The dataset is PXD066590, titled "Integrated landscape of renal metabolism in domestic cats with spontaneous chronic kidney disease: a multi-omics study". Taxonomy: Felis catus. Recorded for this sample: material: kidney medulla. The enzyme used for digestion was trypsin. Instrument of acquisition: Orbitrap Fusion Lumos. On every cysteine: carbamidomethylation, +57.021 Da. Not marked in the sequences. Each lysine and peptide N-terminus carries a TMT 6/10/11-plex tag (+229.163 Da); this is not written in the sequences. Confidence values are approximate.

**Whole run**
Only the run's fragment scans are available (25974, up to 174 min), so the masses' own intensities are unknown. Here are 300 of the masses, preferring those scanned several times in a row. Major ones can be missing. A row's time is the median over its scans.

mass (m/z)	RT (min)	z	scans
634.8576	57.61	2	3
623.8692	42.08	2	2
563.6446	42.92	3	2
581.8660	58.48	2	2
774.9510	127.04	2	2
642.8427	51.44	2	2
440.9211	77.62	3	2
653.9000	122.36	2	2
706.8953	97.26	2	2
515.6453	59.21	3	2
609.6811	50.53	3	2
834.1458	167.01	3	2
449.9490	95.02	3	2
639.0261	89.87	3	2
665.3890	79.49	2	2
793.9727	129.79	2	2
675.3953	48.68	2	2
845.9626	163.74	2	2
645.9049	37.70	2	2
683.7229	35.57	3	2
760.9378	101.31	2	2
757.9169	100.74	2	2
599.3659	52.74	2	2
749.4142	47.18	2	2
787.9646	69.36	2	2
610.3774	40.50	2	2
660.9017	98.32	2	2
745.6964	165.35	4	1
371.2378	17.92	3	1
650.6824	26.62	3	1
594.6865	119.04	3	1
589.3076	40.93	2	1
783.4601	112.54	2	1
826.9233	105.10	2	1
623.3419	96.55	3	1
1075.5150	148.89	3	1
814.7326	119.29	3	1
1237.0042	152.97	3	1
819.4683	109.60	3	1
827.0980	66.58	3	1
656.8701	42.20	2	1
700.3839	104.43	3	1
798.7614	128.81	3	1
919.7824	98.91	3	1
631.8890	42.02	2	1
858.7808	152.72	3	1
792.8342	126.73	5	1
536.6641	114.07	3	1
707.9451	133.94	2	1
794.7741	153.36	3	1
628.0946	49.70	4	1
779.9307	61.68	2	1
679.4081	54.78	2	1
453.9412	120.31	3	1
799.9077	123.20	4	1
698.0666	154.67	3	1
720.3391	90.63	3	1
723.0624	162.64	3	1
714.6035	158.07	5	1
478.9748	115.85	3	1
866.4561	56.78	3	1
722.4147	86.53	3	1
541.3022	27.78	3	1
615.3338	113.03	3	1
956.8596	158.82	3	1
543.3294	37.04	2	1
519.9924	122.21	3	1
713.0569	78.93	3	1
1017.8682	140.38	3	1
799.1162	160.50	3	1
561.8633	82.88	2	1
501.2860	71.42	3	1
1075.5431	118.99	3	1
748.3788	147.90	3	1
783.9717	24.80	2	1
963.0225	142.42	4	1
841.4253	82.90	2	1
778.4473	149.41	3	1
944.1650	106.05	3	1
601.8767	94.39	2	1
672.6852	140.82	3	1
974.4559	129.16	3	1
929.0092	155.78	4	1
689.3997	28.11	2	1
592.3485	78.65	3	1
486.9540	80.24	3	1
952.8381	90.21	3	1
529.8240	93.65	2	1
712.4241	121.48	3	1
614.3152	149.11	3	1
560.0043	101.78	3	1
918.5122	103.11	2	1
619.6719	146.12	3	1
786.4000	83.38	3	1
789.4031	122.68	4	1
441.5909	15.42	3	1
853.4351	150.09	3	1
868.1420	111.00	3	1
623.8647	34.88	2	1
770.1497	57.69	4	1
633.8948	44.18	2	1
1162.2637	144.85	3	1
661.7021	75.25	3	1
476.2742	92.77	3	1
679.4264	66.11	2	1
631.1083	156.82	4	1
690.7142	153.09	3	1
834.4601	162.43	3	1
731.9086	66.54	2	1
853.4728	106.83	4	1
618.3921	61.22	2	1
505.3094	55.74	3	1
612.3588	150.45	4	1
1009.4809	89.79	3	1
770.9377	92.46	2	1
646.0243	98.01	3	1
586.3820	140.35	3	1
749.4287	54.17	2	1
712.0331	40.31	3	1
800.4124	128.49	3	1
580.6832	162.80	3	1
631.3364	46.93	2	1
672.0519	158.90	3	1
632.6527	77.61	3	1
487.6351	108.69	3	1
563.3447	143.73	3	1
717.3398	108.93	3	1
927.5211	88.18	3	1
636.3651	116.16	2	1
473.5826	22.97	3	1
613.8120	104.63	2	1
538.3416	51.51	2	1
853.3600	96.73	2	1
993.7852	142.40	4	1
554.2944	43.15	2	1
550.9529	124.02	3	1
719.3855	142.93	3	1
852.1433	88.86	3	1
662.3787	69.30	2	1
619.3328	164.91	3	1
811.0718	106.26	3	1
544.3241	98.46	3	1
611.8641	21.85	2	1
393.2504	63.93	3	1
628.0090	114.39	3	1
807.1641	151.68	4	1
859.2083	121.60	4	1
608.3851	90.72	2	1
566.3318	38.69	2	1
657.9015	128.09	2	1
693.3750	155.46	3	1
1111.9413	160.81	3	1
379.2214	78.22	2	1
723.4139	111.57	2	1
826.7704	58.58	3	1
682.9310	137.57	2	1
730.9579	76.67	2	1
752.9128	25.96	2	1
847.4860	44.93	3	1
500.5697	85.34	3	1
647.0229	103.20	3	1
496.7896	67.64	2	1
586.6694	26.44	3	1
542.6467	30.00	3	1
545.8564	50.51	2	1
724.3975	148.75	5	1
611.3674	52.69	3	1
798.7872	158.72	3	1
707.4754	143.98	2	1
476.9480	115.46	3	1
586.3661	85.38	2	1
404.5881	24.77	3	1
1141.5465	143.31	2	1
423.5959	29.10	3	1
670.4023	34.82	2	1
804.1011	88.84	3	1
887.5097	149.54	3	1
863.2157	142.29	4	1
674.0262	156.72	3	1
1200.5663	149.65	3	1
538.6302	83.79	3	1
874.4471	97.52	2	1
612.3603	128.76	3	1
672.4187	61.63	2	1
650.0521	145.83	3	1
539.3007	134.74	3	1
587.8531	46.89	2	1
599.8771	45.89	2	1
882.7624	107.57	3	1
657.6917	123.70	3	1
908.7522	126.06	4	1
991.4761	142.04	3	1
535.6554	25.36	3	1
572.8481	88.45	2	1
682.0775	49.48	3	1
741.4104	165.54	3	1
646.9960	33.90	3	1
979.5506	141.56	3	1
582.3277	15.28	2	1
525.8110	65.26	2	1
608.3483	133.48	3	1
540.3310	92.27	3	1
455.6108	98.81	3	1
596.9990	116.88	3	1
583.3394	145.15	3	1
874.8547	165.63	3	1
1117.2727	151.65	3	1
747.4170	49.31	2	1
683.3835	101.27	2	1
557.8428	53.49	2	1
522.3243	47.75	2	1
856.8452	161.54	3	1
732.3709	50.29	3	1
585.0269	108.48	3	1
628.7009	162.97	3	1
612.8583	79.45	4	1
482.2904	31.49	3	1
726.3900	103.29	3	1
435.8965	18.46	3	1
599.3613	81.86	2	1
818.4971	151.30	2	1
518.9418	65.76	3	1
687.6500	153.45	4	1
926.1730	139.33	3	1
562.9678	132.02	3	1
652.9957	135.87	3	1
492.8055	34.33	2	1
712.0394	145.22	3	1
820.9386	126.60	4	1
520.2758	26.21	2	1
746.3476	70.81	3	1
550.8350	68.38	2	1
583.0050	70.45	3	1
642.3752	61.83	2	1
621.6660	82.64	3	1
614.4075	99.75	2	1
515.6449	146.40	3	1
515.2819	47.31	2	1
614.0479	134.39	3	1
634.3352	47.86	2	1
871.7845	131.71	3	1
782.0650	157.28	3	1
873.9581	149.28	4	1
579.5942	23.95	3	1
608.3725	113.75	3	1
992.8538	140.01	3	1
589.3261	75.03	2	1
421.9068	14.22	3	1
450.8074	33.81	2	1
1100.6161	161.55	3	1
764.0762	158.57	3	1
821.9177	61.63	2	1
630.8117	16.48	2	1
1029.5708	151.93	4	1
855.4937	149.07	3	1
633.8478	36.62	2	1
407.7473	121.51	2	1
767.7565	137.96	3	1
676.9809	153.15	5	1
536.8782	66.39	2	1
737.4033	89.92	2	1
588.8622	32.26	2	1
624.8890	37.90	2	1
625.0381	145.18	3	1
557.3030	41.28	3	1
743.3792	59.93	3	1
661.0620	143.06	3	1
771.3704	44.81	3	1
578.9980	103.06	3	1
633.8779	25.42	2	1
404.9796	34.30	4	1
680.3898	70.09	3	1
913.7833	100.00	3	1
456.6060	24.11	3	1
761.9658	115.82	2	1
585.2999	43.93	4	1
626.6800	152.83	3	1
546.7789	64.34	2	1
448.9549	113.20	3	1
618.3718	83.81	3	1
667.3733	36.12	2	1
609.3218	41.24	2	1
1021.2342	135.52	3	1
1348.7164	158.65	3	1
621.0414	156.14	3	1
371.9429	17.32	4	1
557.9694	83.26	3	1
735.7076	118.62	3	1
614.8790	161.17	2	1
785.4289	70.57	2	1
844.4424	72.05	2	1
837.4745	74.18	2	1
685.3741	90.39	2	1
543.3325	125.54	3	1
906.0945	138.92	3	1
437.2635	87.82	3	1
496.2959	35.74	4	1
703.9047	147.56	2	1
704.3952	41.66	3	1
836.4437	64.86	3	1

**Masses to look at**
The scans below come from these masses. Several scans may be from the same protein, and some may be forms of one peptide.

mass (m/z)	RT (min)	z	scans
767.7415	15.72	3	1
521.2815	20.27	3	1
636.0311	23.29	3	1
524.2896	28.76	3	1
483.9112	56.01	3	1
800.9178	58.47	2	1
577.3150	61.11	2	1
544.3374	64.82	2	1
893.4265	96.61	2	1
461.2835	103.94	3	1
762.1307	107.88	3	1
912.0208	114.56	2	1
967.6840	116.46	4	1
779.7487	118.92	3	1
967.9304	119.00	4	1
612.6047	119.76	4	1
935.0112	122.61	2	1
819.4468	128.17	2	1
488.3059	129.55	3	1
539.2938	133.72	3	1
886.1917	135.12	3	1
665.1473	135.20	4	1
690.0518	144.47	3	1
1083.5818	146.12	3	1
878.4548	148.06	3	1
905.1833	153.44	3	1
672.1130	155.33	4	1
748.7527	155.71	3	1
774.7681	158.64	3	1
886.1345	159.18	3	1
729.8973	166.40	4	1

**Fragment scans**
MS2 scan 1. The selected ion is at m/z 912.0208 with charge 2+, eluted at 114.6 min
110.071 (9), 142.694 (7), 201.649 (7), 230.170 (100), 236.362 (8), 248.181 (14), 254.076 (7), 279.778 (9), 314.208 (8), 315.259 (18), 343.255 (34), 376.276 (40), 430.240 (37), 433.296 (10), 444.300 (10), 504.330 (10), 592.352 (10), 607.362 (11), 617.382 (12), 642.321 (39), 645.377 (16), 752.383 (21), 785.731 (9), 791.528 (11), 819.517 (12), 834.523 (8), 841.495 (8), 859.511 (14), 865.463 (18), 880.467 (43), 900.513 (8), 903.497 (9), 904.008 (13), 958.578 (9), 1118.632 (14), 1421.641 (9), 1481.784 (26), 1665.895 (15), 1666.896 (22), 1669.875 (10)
Ion assignments:
230.17,whole tag
314.21,internal LTV
315.26,a_1
343.26,b_1
376.28,y_1
444.30,b_2
592.35,y_3
617.38,a_4
645.38,b_4
752.38,y_4
841.50,b_6-H2O
859.51,b_6
865.46,y_5
958.58,b_7
Interpretation: ITNSLTVLCSEK
Reliability: very high
Looks chimeric with: LYTLVM[Oxidation]TDPDAPSR [z=2] - y_4 430.24, b_3 607.36, y_6 642.32, b_5 819.52

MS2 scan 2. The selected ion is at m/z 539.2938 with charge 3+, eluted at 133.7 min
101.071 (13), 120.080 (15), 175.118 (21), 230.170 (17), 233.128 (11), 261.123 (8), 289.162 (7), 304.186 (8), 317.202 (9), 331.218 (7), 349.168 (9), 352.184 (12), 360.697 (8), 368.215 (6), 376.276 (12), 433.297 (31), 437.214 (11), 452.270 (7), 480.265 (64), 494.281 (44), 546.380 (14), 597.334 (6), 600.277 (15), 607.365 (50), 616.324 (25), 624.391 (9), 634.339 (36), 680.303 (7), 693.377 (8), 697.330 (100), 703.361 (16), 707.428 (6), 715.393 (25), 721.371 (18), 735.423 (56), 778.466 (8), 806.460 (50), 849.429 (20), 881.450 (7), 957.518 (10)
Ion assignments:
101.07,immonium Q
120.08,immonium F
175.12,y_1
230.17,whole tag
233.13,internal PY-CO
261.12,internal PY
331.22,b_1
349.17,y_5++
437.21,y_3
494.28,b_2
600.28,y_4
607.37,b_3
680.30,y_5-NH3
697.33,y_5
707.43,a_4
735.42,b_4
778.47,a_5
806.46,b_5
881.45,y_7
Interpretation: TYLQALPYFDR
Reliability: very high

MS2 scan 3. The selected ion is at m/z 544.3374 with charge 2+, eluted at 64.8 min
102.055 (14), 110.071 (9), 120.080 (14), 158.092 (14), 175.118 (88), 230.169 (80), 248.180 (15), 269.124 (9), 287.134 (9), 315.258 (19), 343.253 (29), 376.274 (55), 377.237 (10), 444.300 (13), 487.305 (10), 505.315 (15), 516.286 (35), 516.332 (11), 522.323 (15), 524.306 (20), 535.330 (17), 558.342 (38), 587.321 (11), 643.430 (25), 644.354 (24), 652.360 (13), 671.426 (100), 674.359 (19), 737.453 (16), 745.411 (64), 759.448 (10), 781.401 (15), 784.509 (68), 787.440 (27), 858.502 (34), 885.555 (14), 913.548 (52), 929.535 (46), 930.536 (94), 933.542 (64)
Ion assignments:
102.06,immonium E
158.09,y_1-NH3
175.12,y_1
230.17,whole tag
287.13,y_2-NH3
315.26,a_1
343.25,b_1
444.30,b_2
535.33,parent-H2O++
558.34,b_4
643.43,a_5
671.43,b_5
745.41,y_7
784.51,b_6
885.56,a_7
913.55,b_7
Interpretation: LTGGLLER
Reliability: very high

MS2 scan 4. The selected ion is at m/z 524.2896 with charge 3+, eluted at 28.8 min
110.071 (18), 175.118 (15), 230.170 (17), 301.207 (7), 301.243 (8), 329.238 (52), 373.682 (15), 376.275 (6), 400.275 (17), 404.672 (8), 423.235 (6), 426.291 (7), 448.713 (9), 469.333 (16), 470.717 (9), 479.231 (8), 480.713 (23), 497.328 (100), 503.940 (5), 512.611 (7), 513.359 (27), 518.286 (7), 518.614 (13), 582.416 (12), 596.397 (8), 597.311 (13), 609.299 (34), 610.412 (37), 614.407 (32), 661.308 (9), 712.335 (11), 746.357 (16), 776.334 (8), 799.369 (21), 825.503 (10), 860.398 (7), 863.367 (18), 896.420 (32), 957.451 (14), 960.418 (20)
Ion assignments:
110.07,immonium H
175.12,y_1
230.17,whole tag
301.21,b_1
373.68,y_6++
400.28,b_2
423.24,y_3
470.72,y_8-NH3++
479.23,y_8++
513.36,b_3
518.29,parent-H2O+++
518.61,parent-NH3+++
596.40,b_4-H2O
609.30,y_5
614.41,b_4
746.36,y_6
825.50,b_6
860.40,y_7
957.45,y_8
Interpretation: AVLTPNHGEFTR
Reliability: very high

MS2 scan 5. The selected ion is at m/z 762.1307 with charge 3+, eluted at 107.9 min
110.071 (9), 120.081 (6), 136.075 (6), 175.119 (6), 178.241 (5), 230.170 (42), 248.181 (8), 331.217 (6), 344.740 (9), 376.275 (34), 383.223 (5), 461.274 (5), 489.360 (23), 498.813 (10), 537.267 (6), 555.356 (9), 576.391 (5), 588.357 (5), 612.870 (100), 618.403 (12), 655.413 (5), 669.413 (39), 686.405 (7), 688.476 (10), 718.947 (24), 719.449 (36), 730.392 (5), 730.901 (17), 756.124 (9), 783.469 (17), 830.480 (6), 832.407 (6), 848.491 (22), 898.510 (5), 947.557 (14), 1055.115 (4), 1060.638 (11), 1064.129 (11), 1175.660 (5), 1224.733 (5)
Ion assignments:
230.17,whole tag
331.22,b_1
344.74,b_2++
376.28,y_1
489.36,y_2
498.81,b_5++
537.27,internal PPNLD
555.36,b_6++
612.87,b_7++
618.40,y_3
669.41,b_8++
688.48,b_2
718.95,b_9++
719.45,y_4
756.12,parent-H2O+++
783.47,b_10++
830.48,y_5-H2O
848.49,y_5
898.51,b_12++
947.56,y_6
1060.64,y_7
1175.66,y_8
1224.73,b_7
Interpretation: TKPPNLDLVETEIK
Reliability: very high

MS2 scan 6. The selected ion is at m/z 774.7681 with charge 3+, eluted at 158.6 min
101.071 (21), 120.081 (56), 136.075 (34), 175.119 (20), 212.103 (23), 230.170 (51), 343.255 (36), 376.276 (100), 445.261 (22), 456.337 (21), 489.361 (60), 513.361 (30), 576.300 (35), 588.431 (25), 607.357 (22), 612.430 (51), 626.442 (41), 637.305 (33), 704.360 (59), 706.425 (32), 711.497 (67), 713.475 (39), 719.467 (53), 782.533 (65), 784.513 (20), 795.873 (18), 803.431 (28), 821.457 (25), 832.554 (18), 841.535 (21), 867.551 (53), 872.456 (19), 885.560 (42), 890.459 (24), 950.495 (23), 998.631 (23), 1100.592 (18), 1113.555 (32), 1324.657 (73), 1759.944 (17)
Ion assignments:
120.08,immonium F
136.08,immonium Y
175.12,y_1
212.10,internal PN
230.17,whole tag
343.26,b_1
456.34,b_2
513.36,b_3
607.36,y_5
626.44,b_4
706.43,y_6
713.48,b_5
784.51,b_6
803.43,y_7-H2O
821.46,y_7
867.55,b_7-H2O
885.56,b_7
950.50,y_8
998.63,b_8
1113.56,y_9
1324.66,y_11
Interpretation: LIGLSATLPNYEDVATFLR
Reliability: very high

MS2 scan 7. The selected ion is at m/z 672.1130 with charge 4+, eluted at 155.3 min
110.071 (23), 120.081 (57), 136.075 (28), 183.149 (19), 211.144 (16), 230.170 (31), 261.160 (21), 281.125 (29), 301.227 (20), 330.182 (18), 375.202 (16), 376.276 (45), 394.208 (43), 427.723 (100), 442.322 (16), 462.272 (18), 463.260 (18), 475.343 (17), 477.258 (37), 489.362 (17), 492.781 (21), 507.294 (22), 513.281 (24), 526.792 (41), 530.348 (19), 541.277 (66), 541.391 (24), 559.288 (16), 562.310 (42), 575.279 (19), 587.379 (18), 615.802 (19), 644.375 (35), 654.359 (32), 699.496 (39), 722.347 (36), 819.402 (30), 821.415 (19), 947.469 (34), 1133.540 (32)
Ion assignments:
110.07,immonium H
120.08,immonium F
230.17,whole tag
427.72,b_6++
477.26,b_7++
526.79,b_8++
562.31,b_9++
575.28,y_5
722.35,y_6
821.42,y_7
Interpretation: GHMLADVVAIIGTQDIVFGEVDR with an M+1 precursor
Reliability: high

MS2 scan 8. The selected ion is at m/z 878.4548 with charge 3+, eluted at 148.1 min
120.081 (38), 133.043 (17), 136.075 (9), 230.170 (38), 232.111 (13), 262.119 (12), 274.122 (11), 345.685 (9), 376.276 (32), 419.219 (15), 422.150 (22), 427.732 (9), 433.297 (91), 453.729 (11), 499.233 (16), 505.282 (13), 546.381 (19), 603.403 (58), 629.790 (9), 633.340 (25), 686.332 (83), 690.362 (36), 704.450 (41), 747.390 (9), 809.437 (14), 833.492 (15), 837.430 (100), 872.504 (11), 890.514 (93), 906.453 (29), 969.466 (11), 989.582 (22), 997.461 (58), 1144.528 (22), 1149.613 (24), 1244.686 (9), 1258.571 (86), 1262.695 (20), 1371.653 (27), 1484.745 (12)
Ion assignments:
120.08,immonium F
133.04,immonium C(cam)
230.17,whole tag
262.12,internal FN
274.12,internal LC
376.28,y_1
422.15,internal CFN
433.30,y_2
505.28,b_3
546.38,y_3
603.40,y_4
633.34,b_4
690.36,b_5
704.45,y_5
809.44,a_6
833.49,y_6
837.43,b_6
872.50,y_7-H2O
890.51,y_7
969.47,a_7
989.58,y_8
997.46,b_7
1144.53,b_8
1149.61,y_9
1244.69,y_10-H2O
1258.57,b_9
1262.70,y_10
1371.65,b_10
1484.75,b_11
Interpretation: STSQGFCFNILCVGETGIGK
Reliability: very high

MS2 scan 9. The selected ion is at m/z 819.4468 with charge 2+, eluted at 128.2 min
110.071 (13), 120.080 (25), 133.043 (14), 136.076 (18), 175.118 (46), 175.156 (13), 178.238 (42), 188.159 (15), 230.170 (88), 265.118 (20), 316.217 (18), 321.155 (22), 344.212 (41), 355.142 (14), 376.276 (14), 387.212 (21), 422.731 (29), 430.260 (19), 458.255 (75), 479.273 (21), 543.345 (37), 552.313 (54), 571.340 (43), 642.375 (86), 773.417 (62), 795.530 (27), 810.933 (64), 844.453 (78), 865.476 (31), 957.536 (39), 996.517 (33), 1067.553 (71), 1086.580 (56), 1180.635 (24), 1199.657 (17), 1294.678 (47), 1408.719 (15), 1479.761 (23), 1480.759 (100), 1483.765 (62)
Ion assignments:
136.08,immonium Y
175.12,y_1
230.17,whole tag
265.12,internal TY
316.22,a_1
321.16,y_2-NH3
344.21,b_1
430.26,a_2
458.26,b_2
543.35,a_3
552.31,y_4
571.34,b_3
642.38,b_4
773.42,b_5
810.93,parent-NH3++
844.45,b_6
865.48,y_7
957.54,b_7
996.52,y_8
1067.55,y_9
1086.58,b_8
1180.64,y_10
1199.66,b_9
1294.68,y_11
Interpretation: NNIAMALELTYR
Reliability: very high

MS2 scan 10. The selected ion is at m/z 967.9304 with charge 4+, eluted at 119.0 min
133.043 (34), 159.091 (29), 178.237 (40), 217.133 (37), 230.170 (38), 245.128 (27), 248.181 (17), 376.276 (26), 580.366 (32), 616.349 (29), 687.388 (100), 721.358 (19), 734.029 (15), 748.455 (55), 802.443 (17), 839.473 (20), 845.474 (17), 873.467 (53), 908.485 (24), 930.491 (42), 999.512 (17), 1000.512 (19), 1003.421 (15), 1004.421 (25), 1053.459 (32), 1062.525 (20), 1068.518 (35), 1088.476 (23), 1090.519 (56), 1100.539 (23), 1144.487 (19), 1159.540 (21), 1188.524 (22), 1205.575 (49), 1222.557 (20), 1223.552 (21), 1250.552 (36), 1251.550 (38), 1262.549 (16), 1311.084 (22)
Ion assignments:
133.04,immonium C(cam)
159.09,immonium W
217.13,internal PF-CO
230.17,whole tag
245.13,internal PF
376.28,y_1
580.37,y_3
616.35,b_4
687.39,b_5
721.36,y_10++
748.46,y_5
845.47,a_6
873.47,b_6
908.49,y_6
930.49,b_7
1003.42,y_14++
1062.53,a_8
1068.52,y_7
1088.48,y_16++
1090.52,b_8
1205.58,y_8
1222.56,a_9
1223.55,a_9 isotope
1250.55,b_9
1251.55,b_9 isotope
Interpretation: LQ[Deamidated]SGAWGCCPFAQAVCCEDHVHCCPAGFK
Reliability: high

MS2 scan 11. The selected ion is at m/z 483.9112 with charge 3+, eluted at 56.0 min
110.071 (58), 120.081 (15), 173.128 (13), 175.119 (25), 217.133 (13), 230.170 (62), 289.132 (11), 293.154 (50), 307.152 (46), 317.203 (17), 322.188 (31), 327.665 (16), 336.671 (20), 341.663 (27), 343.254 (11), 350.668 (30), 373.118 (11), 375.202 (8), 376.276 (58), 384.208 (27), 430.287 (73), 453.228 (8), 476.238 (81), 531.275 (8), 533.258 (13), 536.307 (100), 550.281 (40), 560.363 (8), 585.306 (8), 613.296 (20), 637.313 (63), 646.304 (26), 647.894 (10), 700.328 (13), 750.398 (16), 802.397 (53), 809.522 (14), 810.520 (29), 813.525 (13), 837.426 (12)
Ion assignments:
110.07,immonium H
120.08,immonium F
175.12,y_1
230.17,whole tag
289.13,y_2-NH3
307.15,b_3++
341.66,b_4-H2O++
350.67,b_4++
453.23,y_3
476.24,b_2
533.26,y_4-NH3
550.28,y_4
585.31,a_3
613.30,b_3
637.31,y_5
700.33,b_4
750.40,y_6
837.43,y_7
Interpretation: MDHSISPFMR
Reliability: very high

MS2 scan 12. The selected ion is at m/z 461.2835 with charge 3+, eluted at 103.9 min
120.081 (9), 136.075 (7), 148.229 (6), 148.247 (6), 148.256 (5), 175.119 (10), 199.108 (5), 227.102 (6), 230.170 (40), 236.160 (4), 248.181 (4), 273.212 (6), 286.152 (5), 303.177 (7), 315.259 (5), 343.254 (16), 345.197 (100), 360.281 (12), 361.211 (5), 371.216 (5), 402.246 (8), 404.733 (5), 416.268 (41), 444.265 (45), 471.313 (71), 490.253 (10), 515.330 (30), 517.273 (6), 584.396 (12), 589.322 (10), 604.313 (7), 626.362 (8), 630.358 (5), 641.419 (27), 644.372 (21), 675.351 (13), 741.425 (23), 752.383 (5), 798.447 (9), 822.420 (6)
Ion assignments:
175.12,y_1
199.11,internal PE-CO
227.10,internal PE
230.17,whole tag
286.15,y_2-NH3
303.18,y_2
315.26,a_1
343.25,b_1
371.22,y_6++
471.31,b_2
515.33,y_4
584.40,b_3
626.36,y_5-H2O
641.42,b_4
644.37,y_5
741.43,y_6
798.45,y_7
Interpretation: LQLGPEVLQR
Reliability: very high

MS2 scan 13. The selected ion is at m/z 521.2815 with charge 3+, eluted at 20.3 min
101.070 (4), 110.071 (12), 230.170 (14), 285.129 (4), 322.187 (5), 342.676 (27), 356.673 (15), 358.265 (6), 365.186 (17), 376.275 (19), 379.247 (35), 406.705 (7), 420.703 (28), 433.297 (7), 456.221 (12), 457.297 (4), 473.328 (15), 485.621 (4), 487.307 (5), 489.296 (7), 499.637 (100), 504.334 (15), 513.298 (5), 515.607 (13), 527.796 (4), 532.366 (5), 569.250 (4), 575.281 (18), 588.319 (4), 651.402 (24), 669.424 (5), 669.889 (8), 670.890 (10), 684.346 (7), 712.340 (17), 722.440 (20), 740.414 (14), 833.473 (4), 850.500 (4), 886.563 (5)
Ion assignments:
101.07,immonium Q
110.07,immonium H
230.17,whole tag
356.67,b_4++
358.27,y_1-H2O
376.28,y_1
420.70,b_5++
456.22,b_6++
487.31,y_2-NH3
504.33,y_2
515.61,parent-NH3+++
575.28,b_3
651.40,y_3
684.35,a_4
712.34,b_4
722.44,y_4
833.47,y_5-NH3
850.50,y_5
Interpretation: QCGHQAFQK
Reliability: very high

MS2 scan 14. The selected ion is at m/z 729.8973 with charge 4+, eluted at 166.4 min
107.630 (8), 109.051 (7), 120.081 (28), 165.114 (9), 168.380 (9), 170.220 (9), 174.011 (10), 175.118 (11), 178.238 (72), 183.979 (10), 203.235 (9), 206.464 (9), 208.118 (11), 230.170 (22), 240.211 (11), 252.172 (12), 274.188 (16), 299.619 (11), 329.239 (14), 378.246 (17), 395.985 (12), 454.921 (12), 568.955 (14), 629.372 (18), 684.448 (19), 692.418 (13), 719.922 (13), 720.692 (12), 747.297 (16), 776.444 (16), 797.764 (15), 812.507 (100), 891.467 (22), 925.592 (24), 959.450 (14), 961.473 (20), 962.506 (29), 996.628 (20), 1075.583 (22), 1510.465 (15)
Ion assignments:
120.08,immonium F
175.12,y_1
230.17,whole tag
274.19,y_2
329.24,b_1
629.37,y_6
684.45,b_4
776.44,y_7
812.51,b_6
891.47,y_8
925.59,b_7
962.51,y_9
996.63,b_8
1075.58,y_10
Interpretation: VLELAGLAPGPFCGMVLADFGAQVVR
Reliability: high

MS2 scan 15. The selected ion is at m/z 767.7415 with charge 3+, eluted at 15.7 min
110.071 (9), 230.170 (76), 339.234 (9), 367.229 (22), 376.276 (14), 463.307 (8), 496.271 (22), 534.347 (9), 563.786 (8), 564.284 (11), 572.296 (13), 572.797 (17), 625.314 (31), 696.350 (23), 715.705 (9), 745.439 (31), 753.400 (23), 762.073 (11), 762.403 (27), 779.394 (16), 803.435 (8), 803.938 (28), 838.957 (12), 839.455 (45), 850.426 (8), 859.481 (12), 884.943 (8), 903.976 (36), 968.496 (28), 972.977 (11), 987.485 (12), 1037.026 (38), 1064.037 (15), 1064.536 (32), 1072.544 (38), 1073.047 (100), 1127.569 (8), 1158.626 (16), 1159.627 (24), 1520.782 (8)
Ion assignments:
110.07,immonium H
230.17,whole tag
339.23,a_1
367.23,b_1
376.28,y_1
463.31,y_2
496.27,b_2
534.35,y_3
563.79,b_8-NH3++
564.28,b_8-NH3++ isotope
572.30,b_8++
572.80,b_8++ isotope
625.31,b_3
696.35,b_4
745.44,y_5
762.07,parent-NH3+++
762.40,parent-NH3+++ isotope
803.44,y_13++
838.96,y_14++
850.43,b_6
859.48,y_6
987.49,b_7
1158.63,y_9
Interpretation: HEEAPGHRPTTNPNASK
Reliability: very high

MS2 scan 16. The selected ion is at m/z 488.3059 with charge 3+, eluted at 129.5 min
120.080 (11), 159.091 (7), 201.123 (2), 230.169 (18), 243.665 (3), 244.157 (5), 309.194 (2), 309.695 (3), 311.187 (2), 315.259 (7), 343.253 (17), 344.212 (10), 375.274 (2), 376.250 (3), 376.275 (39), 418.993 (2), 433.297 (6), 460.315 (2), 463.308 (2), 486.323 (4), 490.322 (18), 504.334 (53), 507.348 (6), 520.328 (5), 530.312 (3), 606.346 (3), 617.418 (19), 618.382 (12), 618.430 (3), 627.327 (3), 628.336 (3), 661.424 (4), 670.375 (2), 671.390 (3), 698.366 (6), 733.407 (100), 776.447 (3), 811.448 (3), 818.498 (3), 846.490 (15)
Ion assignments:
120.08,immonium F
230.17,whole tag
244.16,y_2-NH3++
315.26,a_1
343.25,b_1
376.28,y_1
486.32,y_2-H2O
490.32,b_2
504.33,y_2
617.42,y_3
618.38,b_3
733.41,b_4
818.50,a_5
846.49,b_5
Interpretation: IFQDIIQK
Reliability: very high

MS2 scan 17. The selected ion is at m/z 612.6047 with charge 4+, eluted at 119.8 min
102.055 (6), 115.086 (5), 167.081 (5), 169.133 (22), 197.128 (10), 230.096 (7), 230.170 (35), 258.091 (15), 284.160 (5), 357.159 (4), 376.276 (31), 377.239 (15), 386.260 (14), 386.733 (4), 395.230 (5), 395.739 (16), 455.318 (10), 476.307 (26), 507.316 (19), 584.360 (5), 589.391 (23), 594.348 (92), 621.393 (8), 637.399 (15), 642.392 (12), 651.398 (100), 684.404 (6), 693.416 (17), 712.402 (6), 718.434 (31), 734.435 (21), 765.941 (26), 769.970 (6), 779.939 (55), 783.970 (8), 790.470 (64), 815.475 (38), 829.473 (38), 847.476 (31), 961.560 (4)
Ion assignments:
102.06,immonium E
169.13,internal VP-CO
197.13,internal VP
230.10,internal PC-CO
230.17,whole tag
258.09,internal PC
284.16,internal PVS
357.16,internal PCV
376.28,y_1
377.24,b_1
386.73,y_5-H2O++
395.74,y_5++
455.32,internal PK
476.31,b_2
507.32,y_2
584.36,internal EPK
589.39,b_3
594.35,y_3
642.39,b_7-H2O++
651.40,b_7++
693.42,y_4
712.40,internal PKPC
718.43,b_4
779.94,b_9++
790.47,y_5
829.47,b_10++
847.48,b_5
Interpretation: FVIEEPKPCVPVSMK
Reliability: very high

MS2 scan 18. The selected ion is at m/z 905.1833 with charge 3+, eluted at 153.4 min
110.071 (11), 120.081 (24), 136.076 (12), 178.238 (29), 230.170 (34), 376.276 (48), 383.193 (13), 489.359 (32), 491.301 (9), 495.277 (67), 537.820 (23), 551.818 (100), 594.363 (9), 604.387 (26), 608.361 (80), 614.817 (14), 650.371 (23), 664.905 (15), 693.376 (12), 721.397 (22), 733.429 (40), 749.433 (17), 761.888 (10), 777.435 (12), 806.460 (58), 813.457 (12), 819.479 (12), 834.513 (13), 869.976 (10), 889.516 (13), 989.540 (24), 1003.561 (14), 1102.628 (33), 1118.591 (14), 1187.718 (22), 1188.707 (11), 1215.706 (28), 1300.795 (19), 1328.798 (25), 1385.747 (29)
Ion assignments:
120.08,immonium F
230.17,whole tag
376.28,y_1
383.19,internal PGLD
489.36,y_2
495.28,b_6++
551.82,b_7++
604.39,y_3
608.36,b_8++
664.91,b_9++
693.38,y_11++
733.43,y_4
806.46,y_13++
889.52,y_6
989.54,b_6
1003.56,y_7
1102.63,b_7
1118.59,y_8
1187.72,a_8
1215.71,b_8
1300.80,a_9
1328.80,b_9
1385.75,y_11
Interpretation: RVPFMELIIPGLDNGVEDLK
Reliability: very high

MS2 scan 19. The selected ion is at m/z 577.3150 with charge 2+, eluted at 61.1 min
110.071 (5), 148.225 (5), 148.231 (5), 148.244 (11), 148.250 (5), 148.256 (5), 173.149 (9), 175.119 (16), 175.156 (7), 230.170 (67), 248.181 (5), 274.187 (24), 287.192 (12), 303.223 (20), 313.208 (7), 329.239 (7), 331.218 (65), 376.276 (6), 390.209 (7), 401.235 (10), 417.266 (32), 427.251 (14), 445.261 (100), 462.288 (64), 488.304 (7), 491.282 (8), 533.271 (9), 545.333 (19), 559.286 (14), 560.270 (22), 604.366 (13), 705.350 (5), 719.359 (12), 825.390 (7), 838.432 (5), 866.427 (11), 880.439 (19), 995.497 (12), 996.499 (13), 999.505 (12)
Ion assignments:
175.12,y_1
230.17,whole tag
329.24,b_1
719.36,b_4
825.39,y_6
838.43,a_5
866.43,b_5
Interpretation: VETCFLR
Reliability: high

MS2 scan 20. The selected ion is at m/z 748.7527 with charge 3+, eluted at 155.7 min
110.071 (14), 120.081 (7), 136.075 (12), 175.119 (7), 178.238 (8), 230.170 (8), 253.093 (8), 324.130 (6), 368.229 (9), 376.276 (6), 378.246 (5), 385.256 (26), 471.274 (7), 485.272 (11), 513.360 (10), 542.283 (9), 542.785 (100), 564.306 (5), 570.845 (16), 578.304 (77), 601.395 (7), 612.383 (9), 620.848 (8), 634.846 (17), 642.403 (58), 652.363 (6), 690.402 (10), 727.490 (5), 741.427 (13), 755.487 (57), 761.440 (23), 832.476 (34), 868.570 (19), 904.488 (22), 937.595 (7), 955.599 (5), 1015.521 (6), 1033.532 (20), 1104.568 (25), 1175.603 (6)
Ion assignments:
136.08,immonium Y
175.12,y_1
230.17,whole tag
368.23,y_3-NH3
385.26,y_3
513.36,b_3
612.38,y_5
642.40,b_4
727.49,a_5
741.43,y_6
755.49,b_5
868.57,b_6
904.49,y_7
937.60,b_7-H2O
955.60,b_7
1015.52,y_8-H2O
1033.53,y_8
1104.57,y_9
1175.60,y_10
Interpretation: GLIEIISNAAEYENIPIR
Reliability: very high

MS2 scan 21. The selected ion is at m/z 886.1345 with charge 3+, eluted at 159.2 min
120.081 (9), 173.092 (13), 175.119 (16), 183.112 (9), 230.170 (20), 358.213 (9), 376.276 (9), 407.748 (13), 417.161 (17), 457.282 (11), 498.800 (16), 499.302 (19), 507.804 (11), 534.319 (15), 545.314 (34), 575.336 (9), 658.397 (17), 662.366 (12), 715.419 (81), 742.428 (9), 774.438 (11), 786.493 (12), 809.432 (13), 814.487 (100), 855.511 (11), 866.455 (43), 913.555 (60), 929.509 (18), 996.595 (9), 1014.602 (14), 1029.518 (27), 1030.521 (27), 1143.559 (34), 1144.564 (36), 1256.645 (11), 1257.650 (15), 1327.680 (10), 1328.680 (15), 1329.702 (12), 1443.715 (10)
Ion assignments:
120.08,immonium F
173.09,internal TA
175.12,y_1
230.17,whole tag
417.16,internal TAED
545.31,b_3
575.34,y_5
658.40,b_4
662.37,y_6
715.42,b_5
786.49,a_6
809.43,y_7
814.49,b_6
866.46,y_8
913.56,b_7
996.60,b_8-H2O
1014.60,b_8
1029.52,y_9
1030.52,y_9 isotope
1143.56,y_10
1144.56,y_10 isotope
1256.65,y_11
1257.65,y_11 isotope
1327.68,y_12
1328.68,y_12 isotope
1329.70,b_11
Interpretation: TVDIGVVTAEDALNYGFSGVMLR
Reliability: very high

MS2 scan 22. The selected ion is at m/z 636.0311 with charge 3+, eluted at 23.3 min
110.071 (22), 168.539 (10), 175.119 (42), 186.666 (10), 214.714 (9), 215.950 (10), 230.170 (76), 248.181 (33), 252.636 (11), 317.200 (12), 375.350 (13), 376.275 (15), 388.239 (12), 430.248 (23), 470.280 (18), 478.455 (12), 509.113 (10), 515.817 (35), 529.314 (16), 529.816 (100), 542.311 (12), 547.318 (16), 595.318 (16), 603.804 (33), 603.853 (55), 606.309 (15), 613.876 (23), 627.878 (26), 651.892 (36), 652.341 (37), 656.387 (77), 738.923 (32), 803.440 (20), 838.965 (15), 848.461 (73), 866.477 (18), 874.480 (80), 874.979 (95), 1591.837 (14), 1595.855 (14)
Ion assignments:
175.12,y_1
230.17,whole tag
430.25,b_2
529.82,b_6++
595.32,y_5
627.88,b_8++
651.89,y_10++
652.34,y_6
656.39,b_9++
738.92,y_12++
803.44,y_13++
848.46,y_8
866.48,b_13++
Interpretation: AESSPKPVGPPPER
Reliability: very high

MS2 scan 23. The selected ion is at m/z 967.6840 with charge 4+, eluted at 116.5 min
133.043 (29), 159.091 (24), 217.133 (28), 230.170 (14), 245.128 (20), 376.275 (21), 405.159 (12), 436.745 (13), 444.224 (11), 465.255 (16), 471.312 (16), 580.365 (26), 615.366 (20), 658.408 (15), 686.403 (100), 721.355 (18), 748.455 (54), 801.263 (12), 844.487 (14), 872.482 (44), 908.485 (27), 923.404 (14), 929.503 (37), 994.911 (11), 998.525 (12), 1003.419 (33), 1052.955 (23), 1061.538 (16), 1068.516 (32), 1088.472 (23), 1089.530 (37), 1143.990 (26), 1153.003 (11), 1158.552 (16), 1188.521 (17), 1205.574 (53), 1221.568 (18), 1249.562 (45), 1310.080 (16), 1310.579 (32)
Relative to scan 10, the neutral mass is about 0.99 Da lighter. Shared peaks include that scan's y_3, y_5, y_6, y_7, y_8, y_10++, y_14++ and y_16++. Moved by the same mass: scan 10's b_4 to 615.37, b_5 to 686.40, b_6 to 872.48, b_7 to 929.50, b_8 to 1089.53.
Ion assignments:
133.04,immonium C(cam)
159.09,immonium W
217.13,internal PF-CO
230.17,whole tag
245.13,internal PF
376.28,y_1
405.16,internal CPF
444.22,internal PFAQ
471.31,b_2
580.37,y_3
615.37,b_4
658.41,a_5
686.40,b_5
721.36,y_10++
748.46,y_5
844.49,a_6
872.48,b_6
908.49,y_6
923.40,y_13++
929.50,b_7
994.91,y_14-NH3++
1003.42,y_14++
1052.96,y_15++
1061.54,a_8
1068.52,y_7
1088.47,y_16++
1089.53,b_8
1143.99,y_17-NH3++
1205.57,y_8
1221.57,a_9
1249.56,b_9
1310.08,y_20++
1310.58,y_20++ isotope
Interpretation: LQSGAWGCCPFAQAVCCEDHVHCCPAGFK
Reliability: very high

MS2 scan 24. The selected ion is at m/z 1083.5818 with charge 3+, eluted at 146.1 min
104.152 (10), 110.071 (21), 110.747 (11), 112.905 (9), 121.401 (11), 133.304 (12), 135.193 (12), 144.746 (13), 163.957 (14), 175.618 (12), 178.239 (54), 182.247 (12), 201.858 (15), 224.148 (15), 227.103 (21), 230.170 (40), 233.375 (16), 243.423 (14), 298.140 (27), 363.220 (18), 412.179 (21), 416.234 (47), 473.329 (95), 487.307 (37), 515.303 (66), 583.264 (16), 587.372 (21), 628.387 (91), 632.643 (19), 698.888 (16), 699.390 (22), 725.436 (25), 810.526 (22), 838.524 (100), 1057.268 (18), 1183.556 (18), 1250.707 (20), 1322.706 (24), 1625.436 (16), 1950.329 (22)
Ion assignments:
110.07,immonium H
227.10,internal PE
230.17,whole tag
298.14,internal PEA
416.23,b_2
473.33,y_2
487.31,a_3
515.30,b_3
587.37,y_3
628.39,b_4
725.44,b_5
810.53,a_6
838.52,b_6
Interpretation: GEVLPLPEANFPSFSLPDHSNALNPK
Reliability: high

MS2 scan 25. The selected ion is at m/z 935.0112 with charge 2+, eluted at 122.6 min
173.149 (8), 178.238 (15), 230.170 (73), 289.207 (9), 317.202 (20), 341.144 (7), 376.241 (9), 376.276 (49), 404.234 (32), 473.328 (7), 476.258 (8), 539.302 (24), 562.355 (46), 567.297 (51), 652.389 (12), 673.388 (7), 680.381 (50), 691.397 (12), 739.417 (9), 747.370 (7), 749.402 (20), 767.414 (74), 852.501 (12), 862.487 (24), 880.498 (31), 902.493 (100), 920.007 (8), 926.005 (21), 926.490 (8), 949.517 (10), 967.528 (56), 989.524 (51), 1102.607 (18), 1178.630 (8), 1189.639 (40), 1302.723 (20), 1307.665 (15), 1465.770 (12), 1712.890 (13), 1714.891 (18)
Ion assignments:
230.17,whole tag
289.21,a_1
317.20,b_1
341.14,internal PNE
376.24,a_2
376.28,y_1
404.23,b_2
539.30,a_3
562.36,y_2
567.30,b_3
652.39,a_4
673.39,y_3-H2O
680.38,b_4
691.40,y_3
739.42,a_5
749.40,b_5-H2O
767.41,b_5
852.50,a_6
862.49,b_6-H2O
880.50,b_6
902.49,y_5
926.01,parent-H2O++
926.49,parent-NH3++
949.52,b_7-H2O
967.53,b_7
989.52,y_6
1102.61,y_7
1178.63,b_9
1189.64,y_8
1302.72,y_9
1307.67,b_10
Interpretation: SSYLSLSPNEWK
Reliability: very high

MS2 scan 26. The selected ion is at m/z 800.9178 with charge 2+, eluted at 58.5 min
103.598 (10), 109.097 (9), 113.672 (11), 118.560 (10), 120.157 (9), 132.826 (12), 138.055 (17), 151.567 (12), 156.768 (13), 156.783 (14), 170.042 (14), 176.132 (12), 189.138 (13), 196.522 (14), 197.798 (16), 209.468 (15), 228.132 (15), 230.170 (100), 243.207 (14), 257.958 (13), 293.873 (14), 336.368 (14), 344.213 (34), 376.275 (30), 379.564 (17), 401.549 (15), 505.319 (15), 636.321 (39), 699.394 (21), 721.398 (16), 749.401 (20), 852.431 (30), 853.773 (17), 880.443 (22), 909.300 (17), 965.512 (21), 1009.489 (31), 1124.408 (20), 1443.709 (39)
Ion assignments:
230.17,whole tag
344.21,b_1
376.28,y_1
505.32,y_2
636.32,b_3
721.40,y_4
749.40,b_4
852.43,y_5
880.44,b_5
965.51,y_6
1009.49,b_6
Interpretation: NYELMESEK
Reliability: very high

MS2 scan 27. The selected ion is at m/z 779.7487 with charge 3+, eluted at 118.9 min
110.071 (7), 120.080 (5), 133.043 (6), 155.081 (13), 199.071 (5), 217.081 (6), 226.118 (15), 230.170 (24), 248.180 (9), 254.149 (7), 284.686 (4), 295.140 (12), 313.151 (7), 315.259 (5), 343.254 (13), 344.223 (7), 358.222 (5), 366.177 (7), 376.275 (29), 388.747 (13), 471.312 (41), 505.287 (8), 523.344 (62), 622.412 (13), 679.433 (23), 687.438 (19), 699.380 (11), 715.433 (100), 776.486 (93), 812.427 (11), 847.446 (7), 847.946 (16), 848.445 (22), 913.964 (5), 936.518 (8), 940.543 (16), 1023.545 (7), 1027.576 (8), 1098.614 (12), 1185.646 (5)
Ion assignments:
120.08,immonium F
133.04,immonium C(cam)
155.08,internal PG
199.07,internal SE-H2O
217.08,internal SE
226.12,internal QP
230.17,whole tag
254.15,internal PGV
295.14,internal PQS-H2O
313.15,internal PQS
315.26,a_1
343.25,b_1
376.28,y_1
388.75,y_5++
471.31,b_2
523.34,y_2
622.41,y_3
679.43,y_4
687.44,a_4
715.43,b_4
776.49,y_5
936.52,y_6
940.54,b_6
1023.55,y_7
1027.58,b_7
1098.61,b_8
1185.65,b_9
Interpretation: IQPFPQSASESCPGVFK
Reliability: very high

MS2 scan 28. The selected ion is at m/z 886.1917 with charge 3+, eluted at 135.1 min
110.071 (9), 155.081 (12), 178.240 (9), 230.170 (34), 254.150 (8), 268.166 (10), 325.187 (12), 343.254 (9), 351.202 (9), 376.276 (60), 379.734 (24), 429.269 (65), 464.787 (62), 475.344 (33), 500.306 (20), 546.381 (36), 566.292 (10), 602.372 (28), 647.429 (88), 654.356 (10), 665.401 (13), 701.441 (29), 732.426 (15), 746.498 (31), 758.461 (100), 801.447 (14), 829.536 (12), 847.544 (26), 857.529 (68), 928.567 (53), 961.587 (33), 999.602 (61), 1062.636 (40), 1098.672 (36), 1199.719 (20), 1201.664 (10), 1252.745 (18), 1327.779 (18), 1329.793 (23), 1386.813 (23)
Ion assignments:
155.08,internal GP
230.17,whole tag
268.17,internal PGL
325.19,internal GPGL
343.25,b_1
376.28,y_1
475.34,y_2
546.38,y_3
602.37,b_4
647.43,y_4
665.40,y_11++
701.44,b_5
746.50,y_5
758.46,b_6
829.54,y_6-H2O
847.54,y_6
857.53,b_7
928.57,b_8
961.59,y_7
999.60,b_9
1062.64,y_8
1098.67,b_10
1199.72,b_11
1252.75,b_12-H2O
1327.78,b_13
1329.79,y_11
1386.81,y_12
Interpretation: LTGTVGVAAVTAGPGLTNTVTAVK
Reliability: very high

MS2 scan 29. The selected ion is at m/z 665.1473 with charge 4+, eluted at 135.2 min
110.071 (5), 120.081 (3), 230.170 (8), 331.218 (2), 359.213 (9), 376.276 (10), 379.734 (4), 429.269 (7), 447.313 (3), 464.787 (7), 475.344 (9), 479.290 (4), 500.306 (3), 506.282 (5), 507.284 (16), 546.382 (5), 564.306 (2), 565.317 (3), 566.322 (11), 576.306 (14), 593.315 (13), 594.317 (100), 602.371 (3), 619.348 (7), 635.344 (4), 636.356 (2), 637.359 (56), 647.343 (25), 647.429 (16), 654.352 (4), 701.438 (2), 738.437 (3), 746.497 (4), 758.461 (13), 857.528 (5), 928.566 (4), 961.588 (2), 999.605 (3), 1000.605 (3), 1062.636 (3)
Ion assignments:
230.17,whole tag
376.28,y_1
475.34,y_2
546.38,y_3
602.37,b_4
647.43,y_4
701.44,b_5
746.50,y_5
758.46,b_6
857.53,b_7
928.57,b_8
961.59,y_7
999.61,b_9
1000.61,b_9 isotope
1062.64,y_8
Interpretation: LTGTVGVAAVTAGPGLTNTVTAVK with an M+1 precursor
Reliability: very high

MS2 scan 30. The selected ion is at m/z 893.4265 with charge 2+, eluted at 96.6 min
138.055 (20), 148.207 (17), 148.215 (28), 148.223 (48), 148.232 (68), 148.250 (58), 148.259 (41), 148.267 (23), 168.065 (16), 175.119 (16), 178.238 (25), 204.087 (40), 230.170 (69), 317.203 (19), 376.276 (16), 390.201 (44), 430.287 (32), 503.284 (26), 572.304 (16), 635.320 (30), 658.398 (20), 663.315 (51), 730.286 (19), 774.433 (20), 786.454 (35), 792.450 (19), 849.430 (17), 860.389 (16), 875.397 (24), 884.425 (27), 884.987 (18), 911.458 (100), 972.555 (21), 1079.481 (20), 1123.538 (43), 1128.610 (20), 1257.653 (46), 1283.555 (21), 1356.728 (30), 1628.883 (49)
Ion assignments:
175.12,y_1
230.17,whole tag
390.20,b_1
503.28,b_2
635.32,a_3
663.32,b_3
875.40,b_5
884.43,parent-H2O++
911.46,y_9
1079.48,b_7
1123.54,y_11
1283.56,y_12
Interpretation: CLCPDGFSLSSTGR
Reliability: high

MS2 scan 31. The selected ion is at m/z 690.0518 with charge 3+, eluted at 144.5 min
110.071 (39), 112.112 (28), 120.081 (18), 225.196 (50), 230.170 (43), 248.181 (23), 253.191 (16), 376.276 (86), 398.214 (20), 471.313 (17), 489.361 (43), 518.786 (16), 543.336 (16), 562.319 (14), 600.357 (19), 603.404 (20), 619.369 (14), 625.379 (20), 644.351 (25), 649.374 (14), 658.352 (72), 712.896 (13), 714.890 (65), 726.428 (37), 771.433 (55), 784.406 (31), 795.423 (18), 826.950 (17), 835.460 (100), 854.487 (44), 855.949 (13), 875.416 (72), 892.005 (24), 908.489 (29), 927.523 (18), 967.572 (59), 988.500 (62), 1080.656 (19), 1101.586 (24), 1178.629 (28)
Ion assignments:
110.07,immonium H
230.17,whole tag
471.31,b_2
600.36,b_3
625.38,y_5
726.43,y_6
854.49,y_7
875.42,b_5
967.57,y_8
988.50,b_6
1080.66,y_9
1101.59,b_7
Interpretation: QLEDCLILQTLLHSR
Reliability: very high

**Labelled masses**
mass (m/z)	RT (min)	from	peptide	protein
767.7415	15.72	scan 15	HEEAPGHRPTTNPNASK	CSRP1
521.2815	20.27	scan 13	QCGHQAFQK	CARKD
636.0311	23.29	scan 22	AESSPKPVGPPPER	AIF1L
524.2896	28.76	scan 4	AVLTPNHGEFTR	CARKD
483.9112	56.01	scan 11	MDHSISPFMR	Sulfotransferase (A0ABI7X3L8)
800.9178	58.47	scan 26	NYELMESEK	ERLIN2
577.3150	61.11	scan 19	VETCFLR	FBN1
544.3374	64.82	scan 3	LTGGLLER	ANK3
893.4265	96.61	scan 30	CLCPDGFSLSSTGR	FBN1
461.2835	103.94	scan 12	LQLGPEVLQR	SLC45A2
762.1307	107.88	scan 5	TKPPNLDLVETEIK	RAB3GAP2
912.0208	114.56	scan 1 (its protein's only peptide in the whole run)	ITNSLTVLCSEK	EIF3J (rests on one peptide)
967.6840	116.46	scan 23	LQSGAWGCCPFAQAVCCEDHVHCCPAGFK	GRN
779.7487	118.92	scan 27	IQPFPQSASESCPGVFK	HRG
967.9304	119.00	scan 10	LQ[Deamidated]SGAWGCCPFAQAVCCEDHVHCCPAGFK	GRN
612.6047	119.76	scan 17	FVIEEPKPCVPVSMK	ANK3
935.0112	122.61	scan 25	SSYLSLSPNEWK	Ig-like domain-containing protein (A0ABI7XR57)
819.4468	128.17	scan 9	NNIAMALELTYR	ATP5PB
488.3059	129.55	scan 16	IFQDIIQK	CNDP1
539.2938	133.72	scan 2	TYLQALPYFDR	NDUFS2
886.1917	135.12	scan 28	LTGTVGVAAVTAGPGLTNTVTAVK	ILVBL
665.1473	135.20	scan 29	LTGTVGVAAVTAGPGLTNTVTAVK with an M+1 precursor	ILVBL
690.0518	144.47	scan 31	QLEDCLILQTLLHSR	RAB3GAP2
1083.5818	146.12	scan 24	GEVLPLPEANFPSFSLPDHSNALNPK	HRG
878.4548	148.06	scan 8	STSQGFCFNILCVGETGIGK	SEPTIN11
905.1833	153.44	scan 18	RVPFMELIIPGLDNGVEDLK	Sulfotransferase (A0ABI7X3L8)
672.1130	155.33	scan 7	GHMLADVVAIIGTQDIVFGEVDR with an M+1 precursor	NDUFS2
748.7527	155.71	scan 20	GLIEIISNAAEYENIPIR	SNRNP200
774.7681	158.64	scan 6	LIGLSATLPNYEDVATFLR	SNRNP200
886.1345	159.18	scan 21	TVDIGVVTAEDALNYGFSGVMLR	NDUFS2
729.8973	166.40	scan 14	VLELAGLAPGPFCGMVLADFGAQVVR	SLC45A2

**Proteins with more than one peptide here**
- Scans 2, 7 and 21: 3 peptides of NADH dehydrogenase [ubiquinone] iron-sulfur protein 2, mitochondrial (NDUFS2, A0ABI7XZL4). These scans cover residues 154-164, 298-320 and 467-489 of its 489 residues.
- Scans 3 and 17: 2 peptides of Ankyrin 3 (ANK3, A0ABI7YNX8). These scans cover residues 1689-1696 and 1784-1798 of its 1849 residues.
- Scans 4 and 13: 2 peptides of ATP-dependent (S)-NAD(P)H-hydrate dehydratase (CARKD, A0ABI7WHA6). These scans cover residues 172-183 and 286-294 of its 318 residues.
- Scans 5 and 31: 2 peptides of RAB3 GTPase activating non-catalytic protein subunit 2 (RAB3GAP2, A0ABI7W399). These scans cover residues 566-579 and 893-907 of its 1394 residues.
- Scans 6 and 20: 2 peptides of U5 small nuclear ribonucleoprotein 200 kDa helicase (SNRNP200, A0ABI7YFE0). These scans cover residues 648-666 and 1844-1861 of its 2136 residues.
- Scans 11 and 18: 2 peptides of Sulfotransferase (LOC101086557, A0ABI7X3L8). These scans cover residues 78-97 and 248-257 of its 295 residues.
- Scans 12 and 14: 2 peptides of Alpha-methylacyl-CoA racemase (SLC45A2, A0ABI7Y157). These scans cover residues 8-33 and 88-97 of its 362 residues.
- Scans 19 and 30: 2 peptides of Fibrillin 1 (FBN1, A0ABI7XLN5). These scans cover residues 955-961 and 2038-2051 of its 2871 residues.
- Scans 24 and 27: 2 peptides of Histidine-rich glycoprotein (HRG, A0ABI7ZG80). These scans cover residues 502-544 of its 571 residues.